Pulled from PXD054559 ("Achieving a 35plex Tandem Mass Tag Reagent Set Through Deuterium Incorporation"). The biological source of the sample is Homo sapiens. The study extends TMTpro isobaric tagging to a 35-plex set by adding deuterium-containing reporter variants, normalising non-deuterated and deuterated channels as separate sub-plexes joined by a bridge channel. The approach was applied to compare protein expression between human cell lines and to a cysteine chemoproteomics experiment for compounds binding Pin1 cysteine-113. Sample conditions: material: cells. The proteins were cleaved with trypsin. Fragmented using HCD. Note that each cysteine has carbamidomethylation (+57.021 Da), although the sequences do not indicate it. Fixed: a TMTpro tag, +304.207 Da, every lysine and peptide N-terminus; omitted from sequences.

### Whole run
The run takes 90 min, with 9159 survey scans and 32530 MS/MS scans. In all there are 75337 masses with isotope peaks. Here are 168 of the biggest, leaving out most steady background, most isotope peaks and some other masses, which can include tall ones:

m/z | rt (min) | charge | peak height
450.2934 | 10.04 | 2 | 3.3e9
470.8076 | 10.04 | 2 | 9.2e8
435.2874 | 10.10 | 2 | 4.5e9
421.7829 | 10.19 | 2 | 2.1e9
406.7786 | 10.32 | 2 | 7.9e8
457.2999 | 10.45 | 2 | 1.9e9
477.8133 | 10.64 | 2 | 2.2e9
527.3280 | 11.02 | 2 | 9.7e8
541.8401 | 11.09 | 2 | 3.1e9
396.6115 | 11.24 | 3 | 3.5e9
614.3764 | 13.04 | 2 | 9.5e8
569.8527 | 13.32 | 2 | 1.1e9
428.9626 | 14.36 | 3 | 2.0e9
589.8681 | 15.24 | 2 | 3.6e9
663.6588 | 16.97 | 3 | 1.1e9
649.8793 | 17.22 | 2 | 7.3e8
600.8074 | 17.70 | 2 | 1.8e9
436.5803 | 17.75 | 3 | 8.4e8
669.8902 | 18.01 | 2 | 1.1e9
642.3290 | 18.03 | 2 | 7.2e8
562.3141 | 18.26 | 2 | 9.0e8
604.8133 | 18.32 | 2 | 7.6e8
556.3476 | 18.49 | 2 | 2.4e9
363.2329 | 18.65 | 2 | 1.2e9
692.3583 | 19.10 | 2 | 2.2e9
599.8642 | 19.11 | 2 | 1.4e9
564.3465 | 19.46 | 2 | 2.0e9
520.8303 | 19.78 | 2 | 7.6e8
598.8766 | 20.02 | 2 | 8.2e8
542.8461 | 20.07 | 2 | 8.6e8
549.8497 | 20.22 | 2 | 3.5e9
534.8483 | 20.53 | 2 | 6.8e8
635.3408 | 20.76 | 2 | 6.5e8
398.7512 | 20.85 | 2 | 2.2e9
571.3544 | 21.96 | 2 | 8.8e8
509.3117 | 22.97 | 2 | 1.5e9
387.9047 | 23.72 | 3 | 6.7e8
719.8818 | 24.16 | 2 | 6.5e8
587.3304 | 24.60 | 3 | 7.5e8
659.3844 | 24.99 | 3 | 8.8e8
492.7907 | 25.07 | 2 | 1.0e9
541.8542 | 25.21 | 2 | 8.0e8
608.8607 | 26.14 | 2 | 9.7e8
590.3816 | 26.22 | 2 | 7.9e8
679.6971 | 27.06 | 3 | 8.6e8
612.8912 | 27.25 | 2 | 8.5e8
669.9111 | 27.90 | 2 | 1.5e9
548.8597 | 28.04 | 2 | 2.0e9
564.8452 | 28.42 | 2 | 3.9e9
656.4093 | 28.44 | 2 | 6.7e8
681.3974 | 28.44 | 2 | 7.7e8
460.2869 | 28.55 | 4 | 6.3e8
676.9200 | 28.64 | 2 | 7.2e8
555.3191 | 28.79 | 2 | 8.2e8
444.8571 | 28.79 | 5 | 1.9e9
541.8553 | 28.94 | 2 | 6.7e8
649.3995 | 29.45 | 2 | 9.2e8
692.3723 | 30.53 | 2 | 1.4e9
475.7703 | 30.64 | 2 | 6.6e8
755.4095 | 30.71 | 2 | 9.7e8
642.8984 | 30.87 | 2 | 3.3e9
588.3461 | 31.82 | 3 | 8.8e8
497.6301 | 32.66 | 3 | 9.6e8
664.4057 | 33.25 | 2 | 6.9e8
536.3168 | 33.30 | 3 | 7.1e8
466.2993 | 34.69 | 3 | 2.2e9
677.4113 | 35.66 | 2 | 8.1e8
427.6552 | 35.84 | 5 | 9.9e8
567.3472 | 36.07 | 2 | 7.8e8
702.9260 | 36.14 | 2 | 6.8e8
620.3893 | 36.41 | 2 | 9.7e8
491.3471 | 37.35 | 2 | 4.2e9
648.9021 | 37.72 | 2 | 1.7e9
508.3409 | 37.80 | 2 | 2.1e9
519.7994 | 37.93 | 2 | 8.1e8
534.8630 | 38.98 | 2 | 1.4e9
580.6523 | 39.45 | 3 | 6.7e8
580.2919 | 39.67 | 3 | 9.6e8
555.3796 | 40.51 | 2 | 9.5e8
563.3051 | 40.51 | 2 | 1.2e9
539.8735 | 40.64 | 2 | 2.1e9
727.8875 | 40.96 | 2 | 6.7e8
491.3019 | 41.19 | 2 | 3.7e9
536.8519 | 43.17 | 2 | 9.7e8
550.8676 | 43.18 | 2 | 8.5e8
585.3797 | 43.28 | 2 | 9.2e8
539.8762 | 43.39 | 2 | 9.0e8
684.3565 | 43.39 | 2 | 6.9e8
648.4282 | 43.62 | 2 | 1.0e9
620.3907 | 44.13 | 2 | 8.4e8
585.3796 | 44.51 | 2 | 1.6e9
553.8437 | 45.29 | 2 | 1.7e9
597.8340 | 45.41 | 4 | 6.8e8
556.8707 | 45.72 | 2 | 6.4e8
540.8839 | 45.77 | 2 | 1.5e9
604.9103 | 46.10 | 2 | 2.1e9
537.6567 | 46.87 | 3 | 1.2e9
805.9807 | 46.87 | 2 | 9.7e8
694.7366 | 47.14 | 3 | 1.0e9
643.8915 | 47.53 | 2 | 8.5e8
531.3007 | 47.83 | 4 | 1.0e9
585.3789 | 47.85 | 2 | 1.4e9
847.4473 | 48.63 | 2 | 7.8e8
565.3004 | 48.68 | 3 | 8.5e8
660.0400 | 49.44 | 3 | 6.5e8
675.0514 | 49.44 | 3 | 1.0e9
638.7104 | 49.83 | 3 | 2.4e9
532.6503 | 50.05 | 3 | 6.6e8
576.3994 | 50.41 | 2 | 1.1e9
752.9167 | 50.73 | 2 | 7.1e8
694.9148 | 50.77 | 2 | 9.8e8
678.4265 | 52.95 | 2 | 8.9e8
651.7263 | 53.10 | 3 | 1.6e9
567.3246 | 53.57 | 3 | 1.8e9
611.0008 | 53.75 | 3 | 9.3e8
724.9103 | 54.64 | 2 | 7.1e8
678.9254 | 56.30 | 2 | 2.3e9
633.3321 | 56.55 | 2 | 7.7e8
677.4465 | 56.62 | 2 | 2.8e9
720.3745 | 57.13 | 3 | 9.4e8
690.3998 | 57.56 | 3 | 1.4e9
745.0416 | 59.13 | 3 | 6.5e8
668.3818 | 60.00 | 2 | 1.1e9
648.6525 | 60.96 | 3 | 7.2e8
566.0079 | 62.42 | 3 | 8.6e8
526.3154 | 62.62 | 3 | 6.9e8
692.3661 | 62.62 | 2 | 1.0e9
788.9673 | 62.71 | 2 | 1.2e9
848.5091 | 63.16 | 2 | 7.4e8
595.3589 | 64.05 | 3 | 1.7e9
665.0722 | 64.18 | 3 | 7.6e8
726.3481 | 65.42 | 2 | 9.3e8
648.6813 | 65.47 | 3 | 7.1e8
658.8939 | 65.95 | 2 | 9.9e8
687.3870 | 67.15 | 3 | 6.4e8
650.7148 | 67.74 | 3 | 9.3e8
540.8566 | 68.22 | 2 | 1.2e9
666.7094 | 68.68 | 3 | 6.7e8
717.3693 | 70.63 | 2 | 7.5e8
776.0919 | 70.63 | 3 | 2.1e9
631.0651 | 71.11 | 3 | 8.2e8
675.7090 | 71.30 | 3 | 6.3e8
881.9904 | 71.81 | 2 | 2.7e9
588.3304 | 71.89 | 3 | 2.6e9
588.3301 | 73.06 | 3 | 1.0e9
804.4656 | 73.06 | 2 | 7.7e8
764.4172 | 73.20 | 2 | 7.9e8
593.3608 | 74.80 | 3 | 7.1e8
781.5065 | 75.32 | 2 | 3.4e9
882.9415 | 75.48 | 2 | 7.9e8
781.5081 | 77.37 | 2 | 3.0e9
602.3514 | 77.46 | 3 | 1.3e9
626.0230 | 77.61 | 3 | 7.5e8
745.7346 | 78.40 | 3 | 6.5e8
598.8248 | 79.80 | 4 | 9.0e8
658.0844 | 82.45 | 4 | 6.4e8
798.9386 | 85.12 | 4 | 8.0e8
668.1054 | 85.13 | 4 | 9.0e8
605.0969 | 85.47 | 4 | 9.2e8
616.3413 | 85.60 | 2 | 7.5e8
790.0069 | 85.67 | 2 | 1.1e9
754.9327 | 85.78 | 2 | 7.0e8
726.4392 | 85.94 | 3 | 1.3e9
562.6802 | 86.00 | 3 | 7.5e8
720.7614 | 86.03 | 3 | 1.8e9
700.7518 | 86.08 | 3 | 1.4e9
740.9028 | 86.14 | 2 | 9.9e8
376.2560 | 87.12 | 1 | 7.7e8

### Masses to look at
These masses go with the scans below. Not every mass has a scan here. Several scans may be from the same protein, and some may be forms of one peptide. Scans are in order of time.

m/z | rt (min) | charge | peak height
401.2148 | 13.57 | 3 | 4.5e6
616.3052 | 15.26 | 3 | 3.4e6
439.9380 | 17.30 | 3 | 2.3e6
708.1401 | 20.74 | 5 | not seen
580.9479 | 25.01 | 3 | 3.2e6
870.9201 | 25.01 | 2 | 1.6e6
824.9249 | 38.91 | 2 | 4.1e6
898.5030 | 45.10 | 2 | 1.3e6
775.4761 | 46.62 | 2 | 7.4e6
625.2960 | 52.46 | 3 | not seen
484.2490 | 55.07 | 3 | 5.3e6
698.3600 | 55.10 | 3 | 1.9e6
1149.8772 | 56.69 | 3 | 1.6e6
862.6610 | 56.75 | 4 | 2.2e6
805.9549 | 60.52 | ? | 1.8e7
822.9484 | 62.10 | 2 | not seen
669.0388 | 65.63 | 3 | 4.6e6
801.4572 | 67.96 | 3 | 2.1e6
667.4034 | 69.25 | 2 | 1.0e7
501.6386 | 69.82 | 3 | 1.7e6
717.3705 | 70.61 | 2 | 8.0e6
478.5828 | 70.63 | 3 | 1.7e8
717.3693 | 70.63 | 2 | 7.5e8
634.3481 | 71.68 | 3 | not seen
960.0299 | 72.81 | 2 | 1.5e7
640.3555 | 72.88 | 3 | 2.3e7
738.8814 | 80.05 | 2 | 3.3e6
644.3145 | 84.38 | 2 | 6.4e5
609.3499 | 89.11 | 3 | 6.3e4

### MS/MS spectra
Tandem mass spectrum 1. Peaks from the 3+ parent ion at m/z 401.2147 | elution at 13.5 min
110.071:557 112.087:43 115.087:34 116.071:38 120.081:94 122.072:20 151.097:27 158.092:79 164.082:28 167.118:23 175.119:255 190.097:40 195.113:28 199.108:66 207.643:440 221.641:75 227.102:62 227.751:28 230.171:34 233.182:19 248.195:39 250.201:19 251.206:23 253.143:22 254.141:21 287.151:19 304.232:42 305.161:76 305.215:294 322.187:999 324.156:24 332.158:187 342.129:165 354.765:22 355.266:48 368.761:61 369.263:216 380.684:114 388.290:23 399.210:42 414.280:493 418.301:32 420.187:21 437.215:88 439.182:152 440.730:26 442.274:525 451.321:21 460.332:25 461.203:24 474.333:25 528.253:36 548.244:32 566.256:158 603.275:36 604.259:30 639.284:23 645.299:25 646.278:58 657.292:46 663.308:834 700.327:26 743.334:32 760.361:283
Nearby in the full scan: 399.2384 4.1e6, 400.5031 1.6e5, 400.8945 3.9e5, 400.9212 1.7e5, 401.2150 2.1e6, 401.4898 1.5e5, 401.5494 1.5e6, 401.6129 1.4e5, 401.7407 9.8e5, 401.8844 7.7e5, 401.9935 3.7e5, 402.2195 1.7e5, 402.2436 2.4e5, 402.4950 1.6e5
Matches: {"HPPEDFR": "99%"}
Source protein: RNA-binding protein 12B (RBM12B, Q8IXT5)
Interpreted peaks:
110.071  imm(H)
112.087  imm(R-17)
120.081  imm(F)
158.092  y1-17
167.118  int. PP-28
175.119  y1
195.113  int. PP
199.108  int. PE-28
221.641  b1^2
227.102  int. PE
305.161  y2-17
305.215  tag ion
322.187  y2
324.156  int. PPE
332.158  y5^2
342.129  int. PED
380.684  y6^2
414.280  a1
420.187  y3-17
437.215  y3
439.182  int. PPED
440.730  b5^2
442.274  b1
548.244  y4-18
566.256  y4
645.299  y5-18
646.278  y5-17
663.308  y5
743.334  y6-17
760.361  y6

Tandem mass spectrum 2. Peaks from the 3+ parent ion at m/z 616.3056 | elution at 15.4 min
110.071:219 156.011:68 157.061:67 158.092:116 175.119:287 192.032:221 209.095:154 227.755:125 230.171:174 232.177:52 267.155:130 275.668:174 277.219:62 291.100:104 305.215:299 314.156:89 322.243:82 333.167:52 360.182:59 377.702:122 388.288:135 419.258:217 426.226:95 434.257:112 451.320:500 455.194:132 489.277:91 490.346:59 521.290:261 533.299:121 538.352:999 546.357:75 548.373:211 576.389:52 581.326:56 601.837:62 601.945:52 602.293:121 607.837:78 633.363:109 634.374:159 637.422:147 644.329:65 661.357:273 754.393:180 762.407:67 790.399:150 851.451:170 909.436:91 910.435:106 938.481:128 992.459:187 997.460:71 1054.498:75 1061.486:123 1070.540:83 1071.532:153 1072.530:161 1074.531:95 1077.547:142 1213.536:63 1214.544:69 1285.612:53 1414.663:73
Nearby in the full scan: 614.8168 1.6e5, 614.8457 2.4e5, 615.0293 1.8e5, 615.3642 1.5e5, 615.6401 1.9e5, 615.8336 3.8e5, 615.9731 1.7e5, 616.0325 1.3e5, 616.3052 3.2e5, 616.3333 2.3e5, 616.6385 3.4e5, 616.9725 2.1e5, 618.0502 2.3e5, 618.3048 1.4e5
Matches: not identified

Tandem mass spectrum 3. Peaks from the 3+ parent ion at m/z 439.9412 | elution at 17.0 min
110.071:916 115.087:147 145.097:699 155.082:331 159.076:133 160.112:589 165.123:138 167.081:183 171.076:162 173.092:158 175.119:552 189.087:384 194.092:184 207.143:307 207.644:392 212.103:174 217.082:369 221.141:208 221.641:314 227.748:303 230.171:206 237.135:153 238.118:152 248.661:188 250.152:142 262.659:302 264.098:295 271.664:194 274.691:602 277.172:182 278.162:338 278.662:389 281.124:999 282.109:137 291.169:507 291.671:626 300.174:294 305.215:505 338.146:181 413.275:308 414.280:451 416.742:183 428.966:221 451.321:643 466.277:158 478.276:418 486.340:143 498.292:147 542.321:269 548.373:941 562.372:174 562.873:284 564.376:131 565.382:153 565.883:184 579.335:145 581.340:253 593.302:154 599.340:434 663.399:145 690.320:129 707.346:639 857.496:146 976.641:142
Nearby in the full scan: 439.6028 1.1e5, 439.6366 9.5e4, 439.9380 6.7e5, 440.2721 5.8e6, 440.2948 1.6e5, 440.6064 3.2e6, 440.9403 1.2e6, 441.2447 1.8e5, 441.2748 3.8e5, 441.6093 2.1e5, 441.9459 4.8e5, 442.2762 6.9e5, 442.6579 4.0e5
Matches: {"RYAHVVLR": "45%"}
Source protein: Small ribosomal subunit protein uS13 (RPS18, P62269), if the peptide is right
Interpreted peaks:
110.071  imm(H)
175.119  y1
305.215  tag ion
416.742  b4^2
466.277  b5^2
486.340  y4
857.496  y7

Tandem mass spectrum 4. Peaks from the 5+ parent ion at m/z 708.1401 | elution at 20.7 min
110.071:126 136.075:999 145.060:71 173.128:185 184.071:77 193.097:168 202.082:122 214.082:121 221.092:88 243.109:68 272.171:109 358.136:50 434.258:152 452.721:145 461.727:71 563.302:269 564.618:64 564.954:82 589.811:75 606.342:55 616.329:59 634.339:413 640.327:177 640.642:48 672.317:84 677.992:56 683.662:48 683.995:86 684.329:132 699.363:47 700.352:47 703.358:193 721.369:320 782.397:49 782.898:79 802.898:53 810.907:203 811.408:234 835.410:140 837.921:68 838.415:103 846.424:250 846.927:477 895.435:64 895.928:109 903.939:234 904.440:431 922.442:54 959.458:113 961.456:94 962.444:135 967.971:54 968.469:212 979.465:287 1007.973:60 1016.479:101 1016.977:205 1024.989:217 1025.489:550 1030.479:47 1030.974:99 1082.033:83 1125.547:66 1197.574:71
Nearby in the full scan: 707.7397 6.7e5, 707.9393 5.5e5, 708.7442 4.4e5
Matches: {"EEASNSGYGSSINQDAGFHTNGTGHGNLRPR selected as M+2": "90%", "EEASNSGYGSSIN[Deamidated]QDAGFHTNGTGHGNLRPR selected as M+1": "5%"}
Either deamidation, or the instrument picked a heavier isotope.
Source protein: RNA-binding protein 12B (RBM12B, Q8IXT5)
Interpreted peaks (first sequence):
110.071  imm(H)
136.075  imm(Y)
145.060  int. SG
184.071  int. SN-18
193.097  int. GY-28
202.082  int. SN
221.092  int. GY
243.109  int. NQ
272.171  y2
358.136  int. NQD
434.258  b1
563.302  b2
564.618  y16^3
564.954  y16^3 isotope
589.811  y11^2
606.342  a3
616.329  b3-18
634.339  b3
640.327  y12^2
683.662  y19^3
683.995  y19^3 isotope
684.329  y19^3 2nd isotope
700.352  y13-17^2
703.358  b4-18
721.369  b4
782.397  y14^2
782.898  y14^2 isotope
810.907  y15^2
811.408  y15^2 isotope
835.410  b5
837.921  y16-17^2
838.415  y16-17^2 isotope
846.424  y16^2
846.927  y16^2 isotope
895.435  y17-17^2
903.939  y17^2
904.440  b6-18
922.442  b6
959.458  y18-17^2
961.456  b7-18
962.444  b7-17
967.971  y18^2
968.469  y18^2 isotope
979.465  b7
1016.479  y19-17^2
1016.977  y19-17^2 isotope
1024.989  y19^2
1025.489  y19^2 isotope

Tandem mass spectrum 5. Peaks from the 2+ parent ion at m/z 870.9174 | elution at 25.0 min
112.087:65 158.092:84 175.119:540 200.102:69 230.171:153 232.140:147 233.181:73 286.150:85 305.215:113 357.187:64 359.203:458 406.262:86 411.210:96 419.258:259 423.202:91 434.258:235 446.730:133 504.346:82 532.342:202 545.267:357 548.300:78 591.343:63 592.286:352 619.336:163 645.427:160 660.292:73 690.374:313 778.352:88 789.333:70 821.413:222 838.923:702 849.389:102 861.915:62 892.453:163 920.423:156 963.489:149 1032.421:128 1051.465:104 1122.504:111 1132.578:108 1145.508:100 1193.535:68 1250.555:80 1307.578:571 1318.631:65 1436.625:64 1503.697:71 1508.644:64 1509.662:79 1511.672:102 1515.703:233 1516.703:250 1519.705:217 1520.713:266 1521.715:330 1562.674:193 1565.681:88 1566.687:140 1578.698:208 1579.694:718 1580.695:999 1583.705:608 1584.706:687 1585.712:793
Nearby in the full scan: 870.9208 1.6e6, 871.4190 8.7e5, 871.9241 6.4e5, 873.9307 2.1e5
Matches: {"EGGAAMAAGESMAQR": "99%"}
Source protein: Oligoribonuclease, mitochondrial (REXO2, Q9Y3B8)
Interpreted peaks:
112.087  imm(R-17)
158.092  y1-17
175.119  y1
200.102  int. GAA
286.150  y2-17
305.215  tag ion
357.187  y3-17
406.262  a1
434.258  b1
548.300  b3
591.343  a4
592.286  y5
619.336  b4
690.374  b5
778.352  y7
821.413  b6
849.389  y8
861.915  p-18^2
892.453  b7
920.423  y9
963.489  b8
1051.465  y10
1122.504  y11
1193.535  y12
1250.555  y13
1307.578  y14

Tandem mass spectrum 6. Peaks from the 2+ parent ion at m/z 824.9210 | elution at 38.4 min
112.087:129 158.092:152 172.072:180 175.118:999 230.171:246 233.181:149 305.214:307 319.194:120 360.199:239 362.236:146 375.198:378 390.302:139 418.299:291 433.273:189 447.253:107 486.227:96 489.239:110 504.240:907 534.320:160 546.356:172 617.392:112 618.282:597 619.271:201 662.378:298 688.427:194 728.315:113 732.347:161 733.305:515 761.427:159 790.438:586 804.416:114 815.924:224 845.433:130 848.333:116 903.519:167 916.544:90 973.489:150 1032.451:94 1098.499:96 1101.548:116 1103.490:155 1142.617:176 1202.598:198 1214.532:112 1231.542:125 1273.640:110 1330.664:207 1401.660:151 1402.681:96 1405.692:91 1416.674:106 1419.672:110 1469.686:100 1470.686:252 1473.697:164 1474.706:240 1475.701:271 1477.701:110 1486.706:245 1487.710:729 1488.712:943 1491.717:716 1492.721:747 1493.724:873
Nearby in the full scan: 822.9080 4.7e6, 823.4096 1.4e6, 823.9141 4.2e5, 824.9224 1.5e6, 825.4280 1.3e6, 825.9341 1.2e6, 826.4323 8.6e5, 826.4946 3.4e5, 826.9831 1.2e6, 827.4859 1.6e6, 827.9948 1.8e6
Matches: {"LQAALDDEEAGGR": "90%"}
Source protein: Heterogeneous nuclear ribonucleoprotein U (HNRNPU, Q00839)
Interpreted peaks:
112.087  imm(R-17)
158.092  y1-17
175.118  y1
305.214  tag ion
360.199  y4
390.302  a1
418.299  b1
489.239  y5
546.356  b2
617.392  b3
618.282  y6
688.427  b4
733.305  y7
815.924  p-18^2
848.333  y8
916.544  b6
1032.451  y10
1103.490  y11
1214.532  y12-17
1231.542  y12
1474.706  b12
1475.701  b12 isotope

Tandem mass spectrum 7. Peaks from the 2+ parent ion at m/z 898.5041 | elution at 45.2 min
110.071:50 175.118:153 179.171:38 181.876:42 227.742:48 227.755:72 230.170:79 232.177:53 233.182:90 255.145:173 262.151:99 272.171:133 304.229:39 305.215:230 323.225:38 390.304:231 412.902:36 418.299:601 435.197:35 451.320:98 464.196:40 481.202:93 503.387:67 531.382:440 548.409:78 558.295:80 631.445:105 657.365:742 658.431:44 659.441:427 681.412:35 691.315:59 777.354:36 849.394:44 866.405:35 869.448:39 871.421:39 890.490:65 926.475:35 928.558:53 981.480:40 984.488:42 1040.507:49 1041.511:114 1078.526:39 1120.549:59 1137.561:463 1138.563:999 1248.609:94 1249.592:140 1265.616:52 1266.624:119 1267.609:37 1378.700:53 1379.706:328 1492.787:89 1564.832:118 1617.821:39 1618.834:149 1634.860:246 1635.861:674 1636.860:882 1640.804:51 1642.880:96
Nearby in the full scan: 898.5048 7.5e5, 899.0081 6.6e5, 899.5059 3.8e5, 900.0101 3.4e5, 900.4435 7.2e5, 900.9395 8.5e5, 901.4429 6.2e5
Matches: {"LLQPGGGPDVGTGAPR": "99%"}
Source protein: Torsin-4A (TOR4A, Q9NXH8)
Interpreted peaks:
175.118  y1
255.145  y2-17
272.171  y2
305.215  tag ion
390.304  a1
418.299  b1
481.202  int. PGGGPD
503.387  a2
531.382  b2
558.295  y6
631.445  a3
657.365  y7
659.441  b3
869.448  y9
926.475  y10
1040.507  y12
1137.561  y13
1265.616  y14
1378.700  y15

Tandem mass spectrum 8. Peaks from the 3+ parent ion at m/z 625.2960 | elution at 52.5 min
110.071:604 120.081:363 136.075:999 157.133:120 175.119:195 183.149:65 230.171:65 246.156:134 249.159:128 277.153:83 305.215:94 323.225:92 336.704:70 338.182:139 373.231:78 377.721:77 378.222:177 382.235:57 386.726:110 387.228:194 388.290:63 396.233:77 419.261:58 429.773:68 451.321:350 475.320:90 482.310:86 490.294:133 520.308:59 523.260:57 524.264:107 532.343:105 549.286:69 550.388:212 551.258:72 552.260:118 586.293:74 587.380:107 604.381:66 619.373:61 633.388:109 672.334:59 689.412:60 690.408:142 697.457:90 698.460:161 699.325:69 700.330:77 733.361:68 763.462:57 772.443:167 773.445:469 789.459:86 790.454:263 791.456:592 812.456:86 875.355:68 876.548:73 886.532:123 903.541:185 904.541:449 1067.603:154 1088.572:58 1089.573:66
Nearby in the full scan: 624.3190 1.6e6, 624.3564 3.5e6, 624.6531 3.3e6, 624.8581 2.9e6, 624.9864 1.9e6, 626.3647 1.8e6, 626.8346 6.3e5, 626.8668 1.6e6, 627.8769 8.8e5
Matches: {"DEMAGEGFFPDQAR": "90%"}
Source protein: Torsin-4A (TOR4A, Q9NXH8)
Interpreted peaks:
120.081  imm(F)
175.119  y1
246.156  y2
305.215  tag ion
549.286  b2
586.293  y5
733.361  y6

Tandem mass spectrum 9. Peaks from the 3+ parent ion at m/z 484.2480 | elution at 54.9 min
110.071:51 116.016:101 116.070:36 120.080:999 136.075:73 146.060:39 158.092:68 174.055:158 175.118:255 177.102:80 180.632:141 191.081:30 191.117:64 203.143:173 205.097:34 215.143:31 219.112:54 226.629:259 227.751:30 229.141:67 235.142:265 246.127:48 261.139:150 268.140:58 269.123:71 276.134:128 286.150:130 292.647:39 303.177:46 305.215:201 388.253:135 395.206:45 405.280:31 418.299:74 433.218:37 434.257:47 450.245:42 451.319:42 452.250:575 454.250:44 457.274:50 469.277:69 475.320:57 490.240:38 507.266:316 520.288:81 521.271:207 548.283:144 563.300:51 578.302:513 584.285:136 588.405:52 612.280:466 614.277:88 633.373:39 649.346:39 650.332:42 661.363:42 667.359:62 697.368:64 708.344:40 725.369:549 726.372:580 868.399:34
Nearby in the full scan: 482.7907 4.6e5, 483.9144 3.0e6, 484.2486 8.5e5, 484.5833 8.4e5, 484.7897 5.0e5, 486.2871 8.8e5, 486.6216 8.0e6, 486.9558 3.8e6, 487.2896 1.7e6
Matches: {"M[Oxidation]CLFAGFQR selected as M+1": "99%"}
Source protein: Heterogeneous nuclear ribonucleoprotein U (HNRNPU, Q00839)
Interpreted peaks:
120.080  imm(F)
158.092  y1-17
175.118  y1
177.102  int. GF-28
191.117  int. FA-28
205.097  int. GF
219.112  int. FA
276.134  int. FQ
286.150  y2-17
303.177  y2
305.215  tag ion
433.218  y3-17
450.245  y3
452.250  b1
490.240  y4-17
507.266  y4
548.283  b2-64
578.302  y5
584.285  a2
612.280  b2
661.363  b3-64
697.368  a3
708.344  y6-17
725.369  b3
726.372  b3 isotope

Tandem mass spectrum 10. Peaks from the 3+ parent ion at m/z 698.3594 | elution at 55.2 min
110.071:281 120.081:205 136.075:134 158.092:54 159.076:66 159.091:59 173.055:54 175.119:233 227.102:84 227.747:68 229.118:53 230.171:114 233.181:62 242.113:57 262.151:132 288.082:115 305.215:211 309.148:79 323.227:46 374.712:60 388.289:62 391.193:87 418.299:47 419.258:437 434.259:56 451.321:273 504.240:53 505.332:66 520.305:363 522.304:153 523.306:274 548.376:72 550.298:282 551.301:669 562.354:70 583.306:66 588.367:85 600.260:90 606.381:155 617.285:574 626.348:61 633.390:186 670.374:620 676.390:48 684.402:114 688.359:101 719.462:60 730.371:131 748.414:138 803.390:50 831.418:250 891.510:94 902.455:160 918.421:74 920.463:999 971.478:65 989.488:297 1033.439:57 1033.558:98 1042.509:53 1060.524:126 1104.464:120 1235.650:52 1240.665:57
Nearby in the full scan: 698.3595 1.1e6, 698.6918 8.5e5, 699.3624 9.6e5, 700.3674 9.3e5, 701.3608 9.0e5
Matches: {"SLTINGVADDDALAEER": "90%"}
Source protein: DnaJ homolog subfamily B member 6 (DNAJB6, O75190)
Interpreted peaks:
158.092  y1-17
175.119  y1
305.215  tag ion
504.240  y4
505.332  b2
588.367  b3-18
606.381  b3
688.359  y6
719.462  b4
803.390  y7
918.421  y8
1033.439  y9
1104.464  y10

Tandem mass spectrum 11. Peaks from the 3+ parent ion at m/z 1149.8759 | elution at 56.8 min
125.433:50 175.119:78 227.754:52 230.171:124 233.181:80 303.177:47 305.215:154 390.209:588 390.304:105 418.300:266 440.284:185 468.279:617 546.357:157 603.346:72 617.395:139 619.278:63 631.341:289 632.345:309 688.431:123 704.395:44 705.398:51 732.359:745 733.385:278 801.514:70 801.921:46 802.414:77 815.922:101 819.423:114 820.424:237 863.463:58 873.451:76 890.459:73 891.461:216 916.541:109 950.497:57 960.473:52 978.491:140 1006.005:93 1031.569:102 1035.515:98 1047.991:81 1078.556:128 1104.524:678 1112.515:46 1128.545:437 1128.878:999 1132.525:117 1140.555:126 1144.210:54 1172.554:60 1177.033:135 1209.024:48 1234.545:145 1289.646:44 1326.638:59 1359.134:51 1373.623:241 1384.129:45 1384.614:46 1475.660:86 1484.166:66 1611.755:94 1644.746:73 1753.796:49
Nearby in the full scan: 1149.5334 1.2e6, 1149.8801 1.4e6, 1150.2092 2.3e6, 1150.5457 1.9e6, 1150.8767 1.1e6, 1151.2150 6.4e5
Against scan 6, this peptide measures about 1798.78 Da heavier. Shared peaks include scan 6's b1, b2, b3, b4, b6 and y1.
Matches: {"LQAALDDEEAGGRPAM[Oxidation]EPGN[Deamidated]GSLDLGGDSAGR": "98%"}
Source protein: Heterogeneous nuclear ribonucleoprotein U (HNRNPU, Q00839)
Interpreted peaks:
175.119  y1
303.177  y3
305.215  tag ion
390.209  y4
390.304  a1
418.300  b1
546.357  b2
617.395  b3
619.278  y7
688.431  b4
732.359  y8
801.514  b5
815.922  b13^2
891.461  b15-17^2
916.541  b6
960.473  y10
1031.569  b7
1104.524  y12
1128.545  p-64^3
1128.878  p-64^3 isotope
1144.210  p-17^3
1172.554  b20^2
1177.033  y25-64^2
1209.024  y25^2
1289.646  b9
1373.623  y15
1753.796  y19-64

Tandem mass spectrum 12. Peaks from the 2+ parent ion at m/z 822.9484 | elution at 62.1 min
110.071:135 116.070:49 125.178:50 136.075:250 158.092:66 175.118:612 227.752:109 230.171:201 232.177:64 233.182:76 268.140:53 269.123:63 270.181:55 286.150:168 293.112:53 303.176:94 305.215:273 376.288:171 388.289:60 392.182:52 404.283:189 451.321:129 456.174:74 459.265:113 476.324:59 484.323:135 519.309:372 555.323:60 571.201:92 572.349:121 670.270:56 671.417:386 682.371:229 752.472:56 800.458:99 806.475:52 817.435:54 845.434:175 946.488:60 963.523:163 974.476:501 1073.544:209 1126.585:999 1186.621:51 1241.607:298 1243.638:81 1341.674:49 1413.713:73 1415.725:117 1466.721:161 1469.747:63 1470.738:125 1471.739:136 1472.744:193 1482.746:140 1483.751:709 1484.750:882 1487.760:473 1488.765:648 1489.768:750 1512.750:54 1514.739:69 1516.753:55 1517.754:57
Matches: {"VDYYEVLGVQR": "99%"}
Source protein: DnaJ homolog subfamily B member 6 (DNAJB6, O75190)
Interpreted peaks:
136.075  imm(Y)
158.092  y1-17
175.118  y1
270.181  int. VLG
286.150  y2-17
293.112  int. YE
303.176  y2
305.215  tag ion
376.288  a1
392.182  int. YEV
404.283  b1
456.174  int. YYE
459.265  y4
519.309  b2
555.323  y5-17
571.201  int. DYYE
572.349  y5
671.417  y6
682.371  b3
800.458  y7
817.435  a4
845.434  b4
946.488  y8-17
963.523  y8
974.476  b5
1073.544  b6
1126.585  y9
1186.621  b7
1241.607  y10
1243.638  b8

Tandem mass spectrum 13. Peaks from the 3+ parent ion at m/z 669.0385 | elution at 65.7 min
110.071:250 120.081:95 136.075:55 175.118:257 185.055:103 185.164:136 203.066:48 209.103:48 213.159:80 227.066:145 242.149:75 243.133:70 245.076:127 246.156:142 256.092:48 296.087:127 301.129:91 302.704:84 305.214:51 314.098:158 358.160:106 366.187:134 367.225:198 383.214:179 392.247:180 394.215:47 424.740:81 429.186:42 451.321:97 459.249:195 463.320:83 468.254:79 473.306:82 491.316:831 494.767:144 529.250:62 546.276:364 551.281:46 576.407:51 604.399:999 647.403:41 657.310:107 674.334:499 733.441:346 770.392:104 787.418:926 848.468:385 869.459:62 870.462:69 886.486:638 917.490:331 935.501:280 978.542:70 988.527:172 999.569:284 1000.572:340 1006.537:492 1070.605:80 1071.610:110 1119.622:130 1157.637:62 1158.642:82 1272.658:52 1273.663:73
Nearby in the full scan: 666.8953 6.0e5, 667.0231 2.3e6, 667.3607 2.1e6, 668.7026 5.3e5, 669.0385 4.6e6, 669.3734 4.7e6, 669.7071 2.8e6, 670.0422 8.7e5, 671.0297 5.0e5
Matches: {"SVLEDSALVLQYHAR": "99%"}
Source protein: Torsin-4A (TOR4A, Q9NXH8)
Interpreted peaks:
110.071  imm(H)
136.075  imm(Y)
175.118  y1
185.055  int. DS-18
185.164  int. VL-28
203.066  int. DS
209.103  int. HA
213.159  int. VL
227.066  int. ED-18
242.149  int. LQ
243.133  int. LE
245.076  int. ED
246.156  y2
301.129  int. YH
305.214  tag ion
358.160  int. LED
366.187  y3-17
383.214  y3
392.247  b1
394.215  y6^2
429.186  int. QYH
463.320  a2
473.306  b2-18
491.316  b2
529.250  y4-17
546.276  y4
576.407  a3
604.399  b3
657.310  y5-17
674.334  y5
733.441  b4
770.392  y6-17
787.418  y6
848.468  b5
869.459  y7-17
870.462  y7-17 isotope
886.486  y7
917.490  b6-18
935.501  b6
978.542  a7
988.527  b7-18
999.569  y8
1000.572  y8 isotope
1006.537  b7
1070.605  y9
1119.622  b8
1157.637  y10
1158.642  y10 isotope
1272.658  y11
1273.663  y11 isotope

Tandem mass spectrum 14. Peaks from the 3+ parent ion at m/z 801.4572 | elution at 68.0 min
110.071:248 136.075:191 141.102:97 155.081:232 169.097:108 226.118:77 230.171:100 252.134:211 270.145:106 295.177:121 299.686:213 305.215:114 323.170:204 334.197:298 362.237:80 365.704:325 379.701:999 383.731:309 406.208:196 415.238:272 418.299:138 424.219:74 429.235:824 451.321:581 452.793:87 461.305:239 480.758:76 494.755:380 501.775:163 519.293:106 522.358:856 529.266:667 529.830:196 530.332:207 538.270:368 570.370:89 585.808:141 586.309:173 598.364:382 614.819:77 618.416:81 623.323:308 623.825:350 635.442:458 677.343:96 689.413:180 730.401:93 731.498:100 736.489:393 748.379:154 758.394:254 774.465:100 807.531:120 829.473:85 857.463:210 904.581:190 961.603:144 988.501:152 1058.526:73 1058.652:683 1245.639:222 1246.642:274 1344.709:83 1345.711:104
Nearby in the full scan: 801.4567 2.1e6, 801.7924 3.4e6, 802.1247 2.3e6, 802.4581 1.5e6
Matches: {"GVHCVMSLGVPGPATLAK": "99%"}
Source protein: FLYWCH family member 2 (FLYWCH2, Q96CP2)
Interpreted peaks:
110.071  imm(H)
141.102  int. PA-28
155.081  int. PG
169.097  int. PA
226.118  int. GPA
252.134  int. PGP
270.145  int. PAT
299.686  b3^2
305.215  tag ion
323.170  int. PGPA
362.237  b1
379.701  b4^2
424.219  int. PGPAT
429.235  b5^2
451.321  y1
452.793  y6^2
461.305  b2
494.755  b6^2
522.358  y2
529.266  b7-18^2
529.830  y8^2
530.332  y8^2 isotope
538.270  b7^2
570.370  a3
585.808  b8-18^2
586.309  b8-18^2 isotope
598.364  b3
618.416  y3-17
623.323  b9^2
623.825  b9^2 isotope
635.442  y3
730.401  a4
736.489  y4
758.394  b4
807.531  y5
829.473  a5
857.463  b5
904.581  y6
961.603  y7
988.501  b6
1058.652  y8
1245.639  b9
1246.642  b9 isotope
1344.709  b10
1345.711  b10 isotope

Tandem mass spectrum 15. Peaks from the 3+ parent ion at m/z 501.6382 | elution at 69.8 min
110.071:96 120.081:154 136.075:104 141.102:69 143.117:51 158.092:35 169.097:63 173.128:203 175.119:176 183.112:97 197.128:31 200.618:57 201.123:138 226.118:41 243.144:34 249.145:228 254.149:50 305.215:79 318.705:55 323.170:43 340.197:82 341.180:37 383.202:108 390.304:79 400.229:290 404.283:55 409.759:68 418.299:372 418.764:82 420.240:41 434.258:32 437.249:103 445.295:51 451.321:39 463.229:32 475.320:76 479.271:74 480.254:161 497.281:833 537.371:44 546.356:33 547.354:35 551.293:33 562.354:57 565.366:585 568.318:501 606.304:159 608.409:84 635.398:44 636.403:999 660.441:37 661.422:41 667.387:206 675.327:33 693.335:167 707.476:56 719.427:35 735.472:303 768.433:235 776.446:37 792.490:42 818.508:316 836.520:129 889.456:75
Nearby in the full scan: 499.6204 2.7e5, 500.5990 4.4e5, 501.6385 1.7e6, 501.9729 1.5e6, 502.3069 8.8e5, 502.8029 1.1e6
Matches: {"LFAVTVAPPGAR": "99%"}
Source protein: Heterogeneous nuclear ribonucleoprotein U (HNRNPU, Q00839)
Interpreted peaks:
120.081  imm(F)
141.102  int. AP-28
158.092  y1-17
169.097  int. AP
173.128  int. VT-28
175.119  y1
183.112  int. VT-18
200.618  y4^2
201.123  int. VT
226.118  int. PGA
249.145  y5^2
305.215  tag ion
323.170  int. APPG
383.202  y4-17
390.304  a1
400.229  y4
418.299  b1
434.258  y9^2
480.254  y5-17
497.281  y5
537.371  a2
547.354  b2-18
551.293  y6-17
565.366  b2
568.318  y6
608.409  a3
636.403  b3
667.387  y7
707.476  a4
735.472  b4
768.433  y8
818.508  b5-18
836.520  b5

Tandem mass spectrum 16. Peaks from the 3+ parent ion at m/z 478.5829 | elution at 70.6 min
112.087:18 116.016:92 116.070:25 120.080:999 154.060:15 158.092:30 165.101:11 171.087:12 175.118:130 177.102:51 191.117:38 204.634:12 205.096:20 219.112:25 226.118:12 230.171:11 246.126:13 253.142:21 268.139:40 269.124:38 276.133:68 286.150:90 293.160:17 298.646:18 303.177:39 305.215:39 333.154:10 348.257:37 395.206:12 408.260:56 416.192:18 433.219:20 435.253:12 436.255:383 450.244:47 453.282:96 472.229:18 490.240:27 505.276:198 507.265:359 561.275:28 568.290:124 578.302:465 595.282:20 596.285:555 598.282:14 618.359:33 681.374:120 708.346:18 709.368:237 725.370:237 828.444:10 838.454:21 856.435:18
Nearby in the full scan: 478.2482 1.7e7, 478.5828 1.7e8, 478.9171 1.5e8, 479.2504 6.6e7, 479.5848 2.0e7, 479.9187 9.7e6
Matches: {"MCLFAGFQR": "99%"}
Source protein: Heterogeneous nuclear ribonucleoprotein U (HNRNPU, Q00839)
Interpreted peaks:
112.087  imm(R-17)
120.080  imm(F)
158.092  y1-17
175.118  y1
177.102  int. GF-28
191.117  int. FA-28
205.096  int. GF
219.112  int. FA
276.133  int. FQ
286.150  y2-17
303.177  y2
305.215  tag ion
333.154  int. GFQ
408.260  a1
433.219  y3-17
436.255  b1
450.244  y3
490.240  y4-17
507.265  y4
561.275  y5-17
568.290  a2
578.302  y5
596.285  b2
681.374  a3
708.346  y6-17
709.368  b3
725.370  y6
828.444  a4
838.454  y7
856.435  b4

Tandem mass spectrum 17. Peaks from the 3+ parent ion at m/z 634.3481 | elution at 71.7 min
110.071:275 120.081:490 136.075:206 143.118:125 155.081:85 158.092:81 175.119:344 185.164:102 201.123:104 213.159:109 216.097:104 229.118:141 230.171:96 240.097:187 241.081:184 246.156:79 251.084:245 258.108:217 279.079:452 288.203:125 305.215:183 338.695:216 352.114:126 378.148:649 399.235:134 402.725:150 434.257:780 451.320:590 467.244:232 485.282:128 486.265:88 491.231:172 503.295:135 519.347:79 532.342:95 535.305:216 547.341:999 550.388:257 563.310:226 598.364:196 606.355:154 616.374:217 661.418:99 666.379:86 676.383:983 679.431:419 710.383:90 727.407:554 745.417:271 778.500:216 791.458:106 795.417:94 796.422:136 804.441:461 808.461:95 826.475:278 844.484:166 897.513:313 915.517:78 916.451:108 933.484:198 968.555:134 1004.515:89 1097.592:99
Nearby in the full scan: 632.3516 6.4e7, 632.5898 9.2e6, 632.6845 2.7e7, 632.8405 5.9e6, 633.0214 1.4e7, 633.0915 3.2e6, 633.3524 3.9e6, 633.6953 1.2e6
Matches: unassigned

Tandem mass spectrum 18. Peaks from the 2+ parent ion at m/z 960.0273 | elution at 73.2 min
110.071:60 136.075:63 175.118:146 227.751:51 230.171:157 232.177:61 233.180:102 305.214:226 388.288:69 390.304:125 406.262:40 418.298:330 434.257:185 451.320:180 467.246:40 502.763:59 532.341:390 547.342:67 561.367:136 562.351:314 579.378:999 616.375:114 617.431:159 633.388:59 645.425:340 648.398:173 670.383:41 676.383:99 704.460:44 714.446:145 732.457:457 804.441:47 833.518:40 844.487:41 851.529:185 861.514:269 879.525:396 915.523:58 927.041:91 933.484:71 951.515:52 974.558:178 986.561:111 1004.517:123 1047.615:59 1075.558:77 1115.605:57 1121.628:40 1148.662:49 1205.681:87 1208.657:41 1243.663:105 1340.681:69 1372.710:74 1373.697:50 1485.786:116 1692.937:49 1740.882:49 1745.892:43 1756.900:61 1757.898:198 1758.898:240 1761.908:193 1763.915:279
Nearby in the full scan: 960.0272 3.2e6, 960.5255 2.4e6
Matches: {"EIEQEAAVELSQLR": "99%"}
Source protein: Cytochrome b-c1 complex subunit Rieske, mitochondrial (UQCRFS1, P47985)
Interpreted peaks:
175.118  y1
305.214  tag ion
406.262  a1
434.257  b1
547.342  b2
616.375  y5
676.383  b3
804.441  b4
844.487  y7
915.523  y8
933.484  b5
951.515  p-17^2
986.561  y9
1004.517  b6
1075.558  b7
1115.605  y10
1243.663  y11
1372.710  y12
1485.786  y13

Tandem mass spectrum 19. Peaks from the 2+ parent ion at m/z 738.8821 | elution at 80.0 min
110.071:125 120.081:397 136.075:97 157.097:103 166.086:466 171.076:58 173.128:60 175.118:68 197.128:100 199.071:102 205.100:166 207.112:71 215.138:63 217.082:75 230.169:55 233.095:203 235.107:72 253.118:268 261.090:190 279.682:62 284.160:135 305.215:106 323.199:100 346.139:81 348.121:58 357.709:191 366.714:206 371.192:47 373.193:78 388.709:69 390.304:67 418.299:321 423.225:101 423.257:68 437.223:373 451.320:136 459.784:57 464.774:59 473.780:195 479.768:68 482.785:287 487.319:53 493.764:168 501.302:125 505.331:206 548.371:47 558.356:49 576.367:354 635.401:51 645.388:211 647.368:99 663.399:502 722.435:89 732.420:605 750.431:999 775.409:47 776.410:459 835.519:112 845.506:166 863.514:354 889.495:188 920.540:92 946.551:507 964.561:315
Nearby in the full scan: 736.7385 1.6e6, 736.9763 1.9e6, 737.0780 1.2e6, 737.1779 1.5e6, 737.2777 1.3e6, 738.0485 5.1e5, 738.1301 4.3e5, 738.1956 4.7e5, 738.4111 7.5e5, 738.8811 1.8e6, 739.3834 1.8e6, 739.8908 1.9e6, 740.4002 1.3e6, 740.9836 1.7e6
Matches: {"LSASSLTMESF": "99%"}
Source protein: Heterogeneous nuclear ribonucleoprotein U (HNRNPU, Q00839)
Interpreted peaks:
120.081  imm(F)
166.086  y1
197.128  int. LT-18
199.071  int. ES-18
205.100  int. TM-28
215.138  int. LT
217.082  int. ES
233.095  int. TM
235.107  y2-18
253.118  y2
261.090  int. ME
305.215  tag ion
348.121  int. MES
390.304  a1
418.299  b1
487.319  b2-18
505.331  b2
548.371  a3
558.356  b3-18
576.367  b3
635.401  a4
645.388  b4-18
663.399  b4
722.435  a5
732.420  b5-18
750.431  b5
835.519  a6
845.506  b6-18
863.514  b6
946.551  b7-18
964.561  b7

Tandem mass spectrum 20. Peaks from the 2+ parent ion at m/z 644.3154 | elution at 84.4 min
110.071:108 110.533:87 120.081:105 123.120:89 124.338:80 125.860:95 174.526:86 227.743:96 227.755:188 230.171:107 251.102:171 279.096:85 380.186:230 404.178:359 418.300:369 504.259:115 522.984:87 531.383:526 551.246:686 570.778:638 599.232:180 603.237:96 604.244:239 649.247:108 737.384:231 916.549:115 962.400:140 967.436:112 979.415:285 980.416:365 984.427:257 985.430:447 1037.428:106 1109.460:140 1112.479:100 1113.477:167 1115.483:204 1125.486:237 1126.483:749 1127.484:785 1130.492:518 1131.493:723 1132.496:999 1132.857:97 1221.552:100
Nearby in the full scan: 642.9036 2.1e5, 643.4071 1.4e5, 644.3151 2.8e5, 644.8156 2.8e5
Matches: unassigned

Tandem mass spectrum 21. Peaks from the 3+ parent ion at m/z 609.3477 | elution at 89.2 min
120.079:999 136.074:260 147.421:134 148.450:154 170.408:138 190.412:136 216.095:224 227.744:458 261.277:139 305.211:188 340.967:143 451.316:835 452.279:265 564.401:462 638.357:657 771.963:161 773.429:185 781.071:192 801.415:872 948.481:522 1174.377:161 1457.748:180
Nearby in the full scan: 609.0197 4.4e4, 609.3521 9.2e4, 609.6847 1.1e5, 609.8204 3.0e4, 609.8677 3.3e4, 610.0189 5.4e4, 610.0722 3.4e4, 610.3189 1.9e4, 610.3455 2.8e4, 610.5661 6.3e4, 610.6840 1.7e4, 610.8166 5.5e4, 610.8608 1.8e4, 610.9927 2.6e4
Matches: no reliable match

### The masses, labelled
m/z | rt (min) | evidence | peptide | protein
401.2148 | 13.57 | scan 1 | HPPEDFR | RBM12B
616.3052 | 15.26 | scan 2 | unknown | -
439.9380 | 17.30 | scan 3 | RYAHVVLR (only a guess) | RPS18, if the peptide is right
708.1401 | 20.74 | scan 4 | EEASNSGYGSSINQDAGFHTNGTGHGNLRPR selected as M+2 | RBM12B
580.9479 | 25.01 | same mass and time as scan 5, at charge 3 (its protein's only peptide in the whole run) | EGGAAMAAGESMAQR | REXO2 (rests on one peptide)
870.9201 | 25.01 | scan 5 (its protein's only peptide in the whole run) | EGGAAMAAGESMAQR | REXO2 (rests on one peptide)
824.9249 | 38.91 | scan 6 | LQAALDDEEAGGR | HNRNPU
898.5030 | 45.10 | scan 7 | LLQPGGGPDVGTGAPR | TOR4A
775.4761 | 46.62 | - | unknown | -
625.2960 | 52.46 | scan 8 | DEMAGEGFFPDQAR | TOR4A
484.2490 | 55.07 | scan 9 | M[Oxidation]CLFAGFQR selected as M+1 | HNRNPU
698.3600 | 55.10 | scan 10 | SLTINGVADDDALAEER | DNAJB6
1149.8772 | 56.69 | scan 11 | LQAALDDEEAGGRPAM[Oxidation]EPGN[Deamidated]GSLDLGGDSAGR | HNRNPU
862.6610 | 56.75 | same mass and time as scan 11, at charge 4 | LQAALDDEEAGGRPAM[Oxidation]EPGN[Deamidated]GSLDLGGDSAGR | HNRNPU
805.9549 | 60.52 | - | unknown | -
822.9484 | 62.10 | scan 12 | VDYYEVLGVQR | DNAJB6
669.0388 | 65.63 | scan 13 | SVLEDSALVLQYHAR | TOR4A
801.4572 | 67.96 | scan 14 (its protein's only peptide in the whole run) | GVHCVMSLGVPGPATLAK | FLYWCH2 (rests on one peptide)
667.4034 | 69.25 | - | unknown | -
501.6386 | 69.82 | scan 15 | LFAVTVAPPGAR | HNRNPU
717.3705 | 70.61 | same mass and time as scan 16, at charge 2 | MCLFAGFQR | HNRNPU
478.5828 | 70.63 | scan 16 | MCLFAGFQR | HNRNPU
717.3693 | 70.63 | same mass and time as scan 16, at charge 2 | MCLFAGFQR | HNRNPU
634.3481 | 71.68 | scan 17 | unknown | -
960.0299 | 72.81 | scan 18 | EIEQEAAVELSQLR | UQCRFS1
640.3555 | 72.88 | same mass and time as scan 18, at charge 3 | EIEQEAAVELSQLR | UQCRFS1
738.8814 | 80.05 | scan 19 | LSASSLTMESF | HNRNPU
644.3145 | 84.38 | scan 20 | unknown | -
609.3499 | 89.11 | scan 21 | unknown | -

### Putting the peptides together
- Scans 1 and 4: 2 peptides of RNA-binding protein 12B (RBM12B, Q8IXT5). These scans cover residues 115-145 and 553-559 of its 1001 residues.
- Scans 6, 9, 11, 15, 16 and 19: 5 peptides of Heterogeneous nuclear ribonucleoprotein U (HNRNPU, Q00839). These scans cover residues 38-69, 193-204, 306-316 and 593-601 of its 825 residues.
- Scans 7, 8 and 13: 3 peptides of Torsin-4A (TOR4A, Q9NXH8). These scans cover residues 44-59, 213-227 and 377-390 of its 423 residues.
- Scans 10 and 12: 2 peptides of DnaJ homolog subfamily B member 6 (DNAJB6, O75190). These scans cover residues 2-12 and 226-242 of its 326 residues.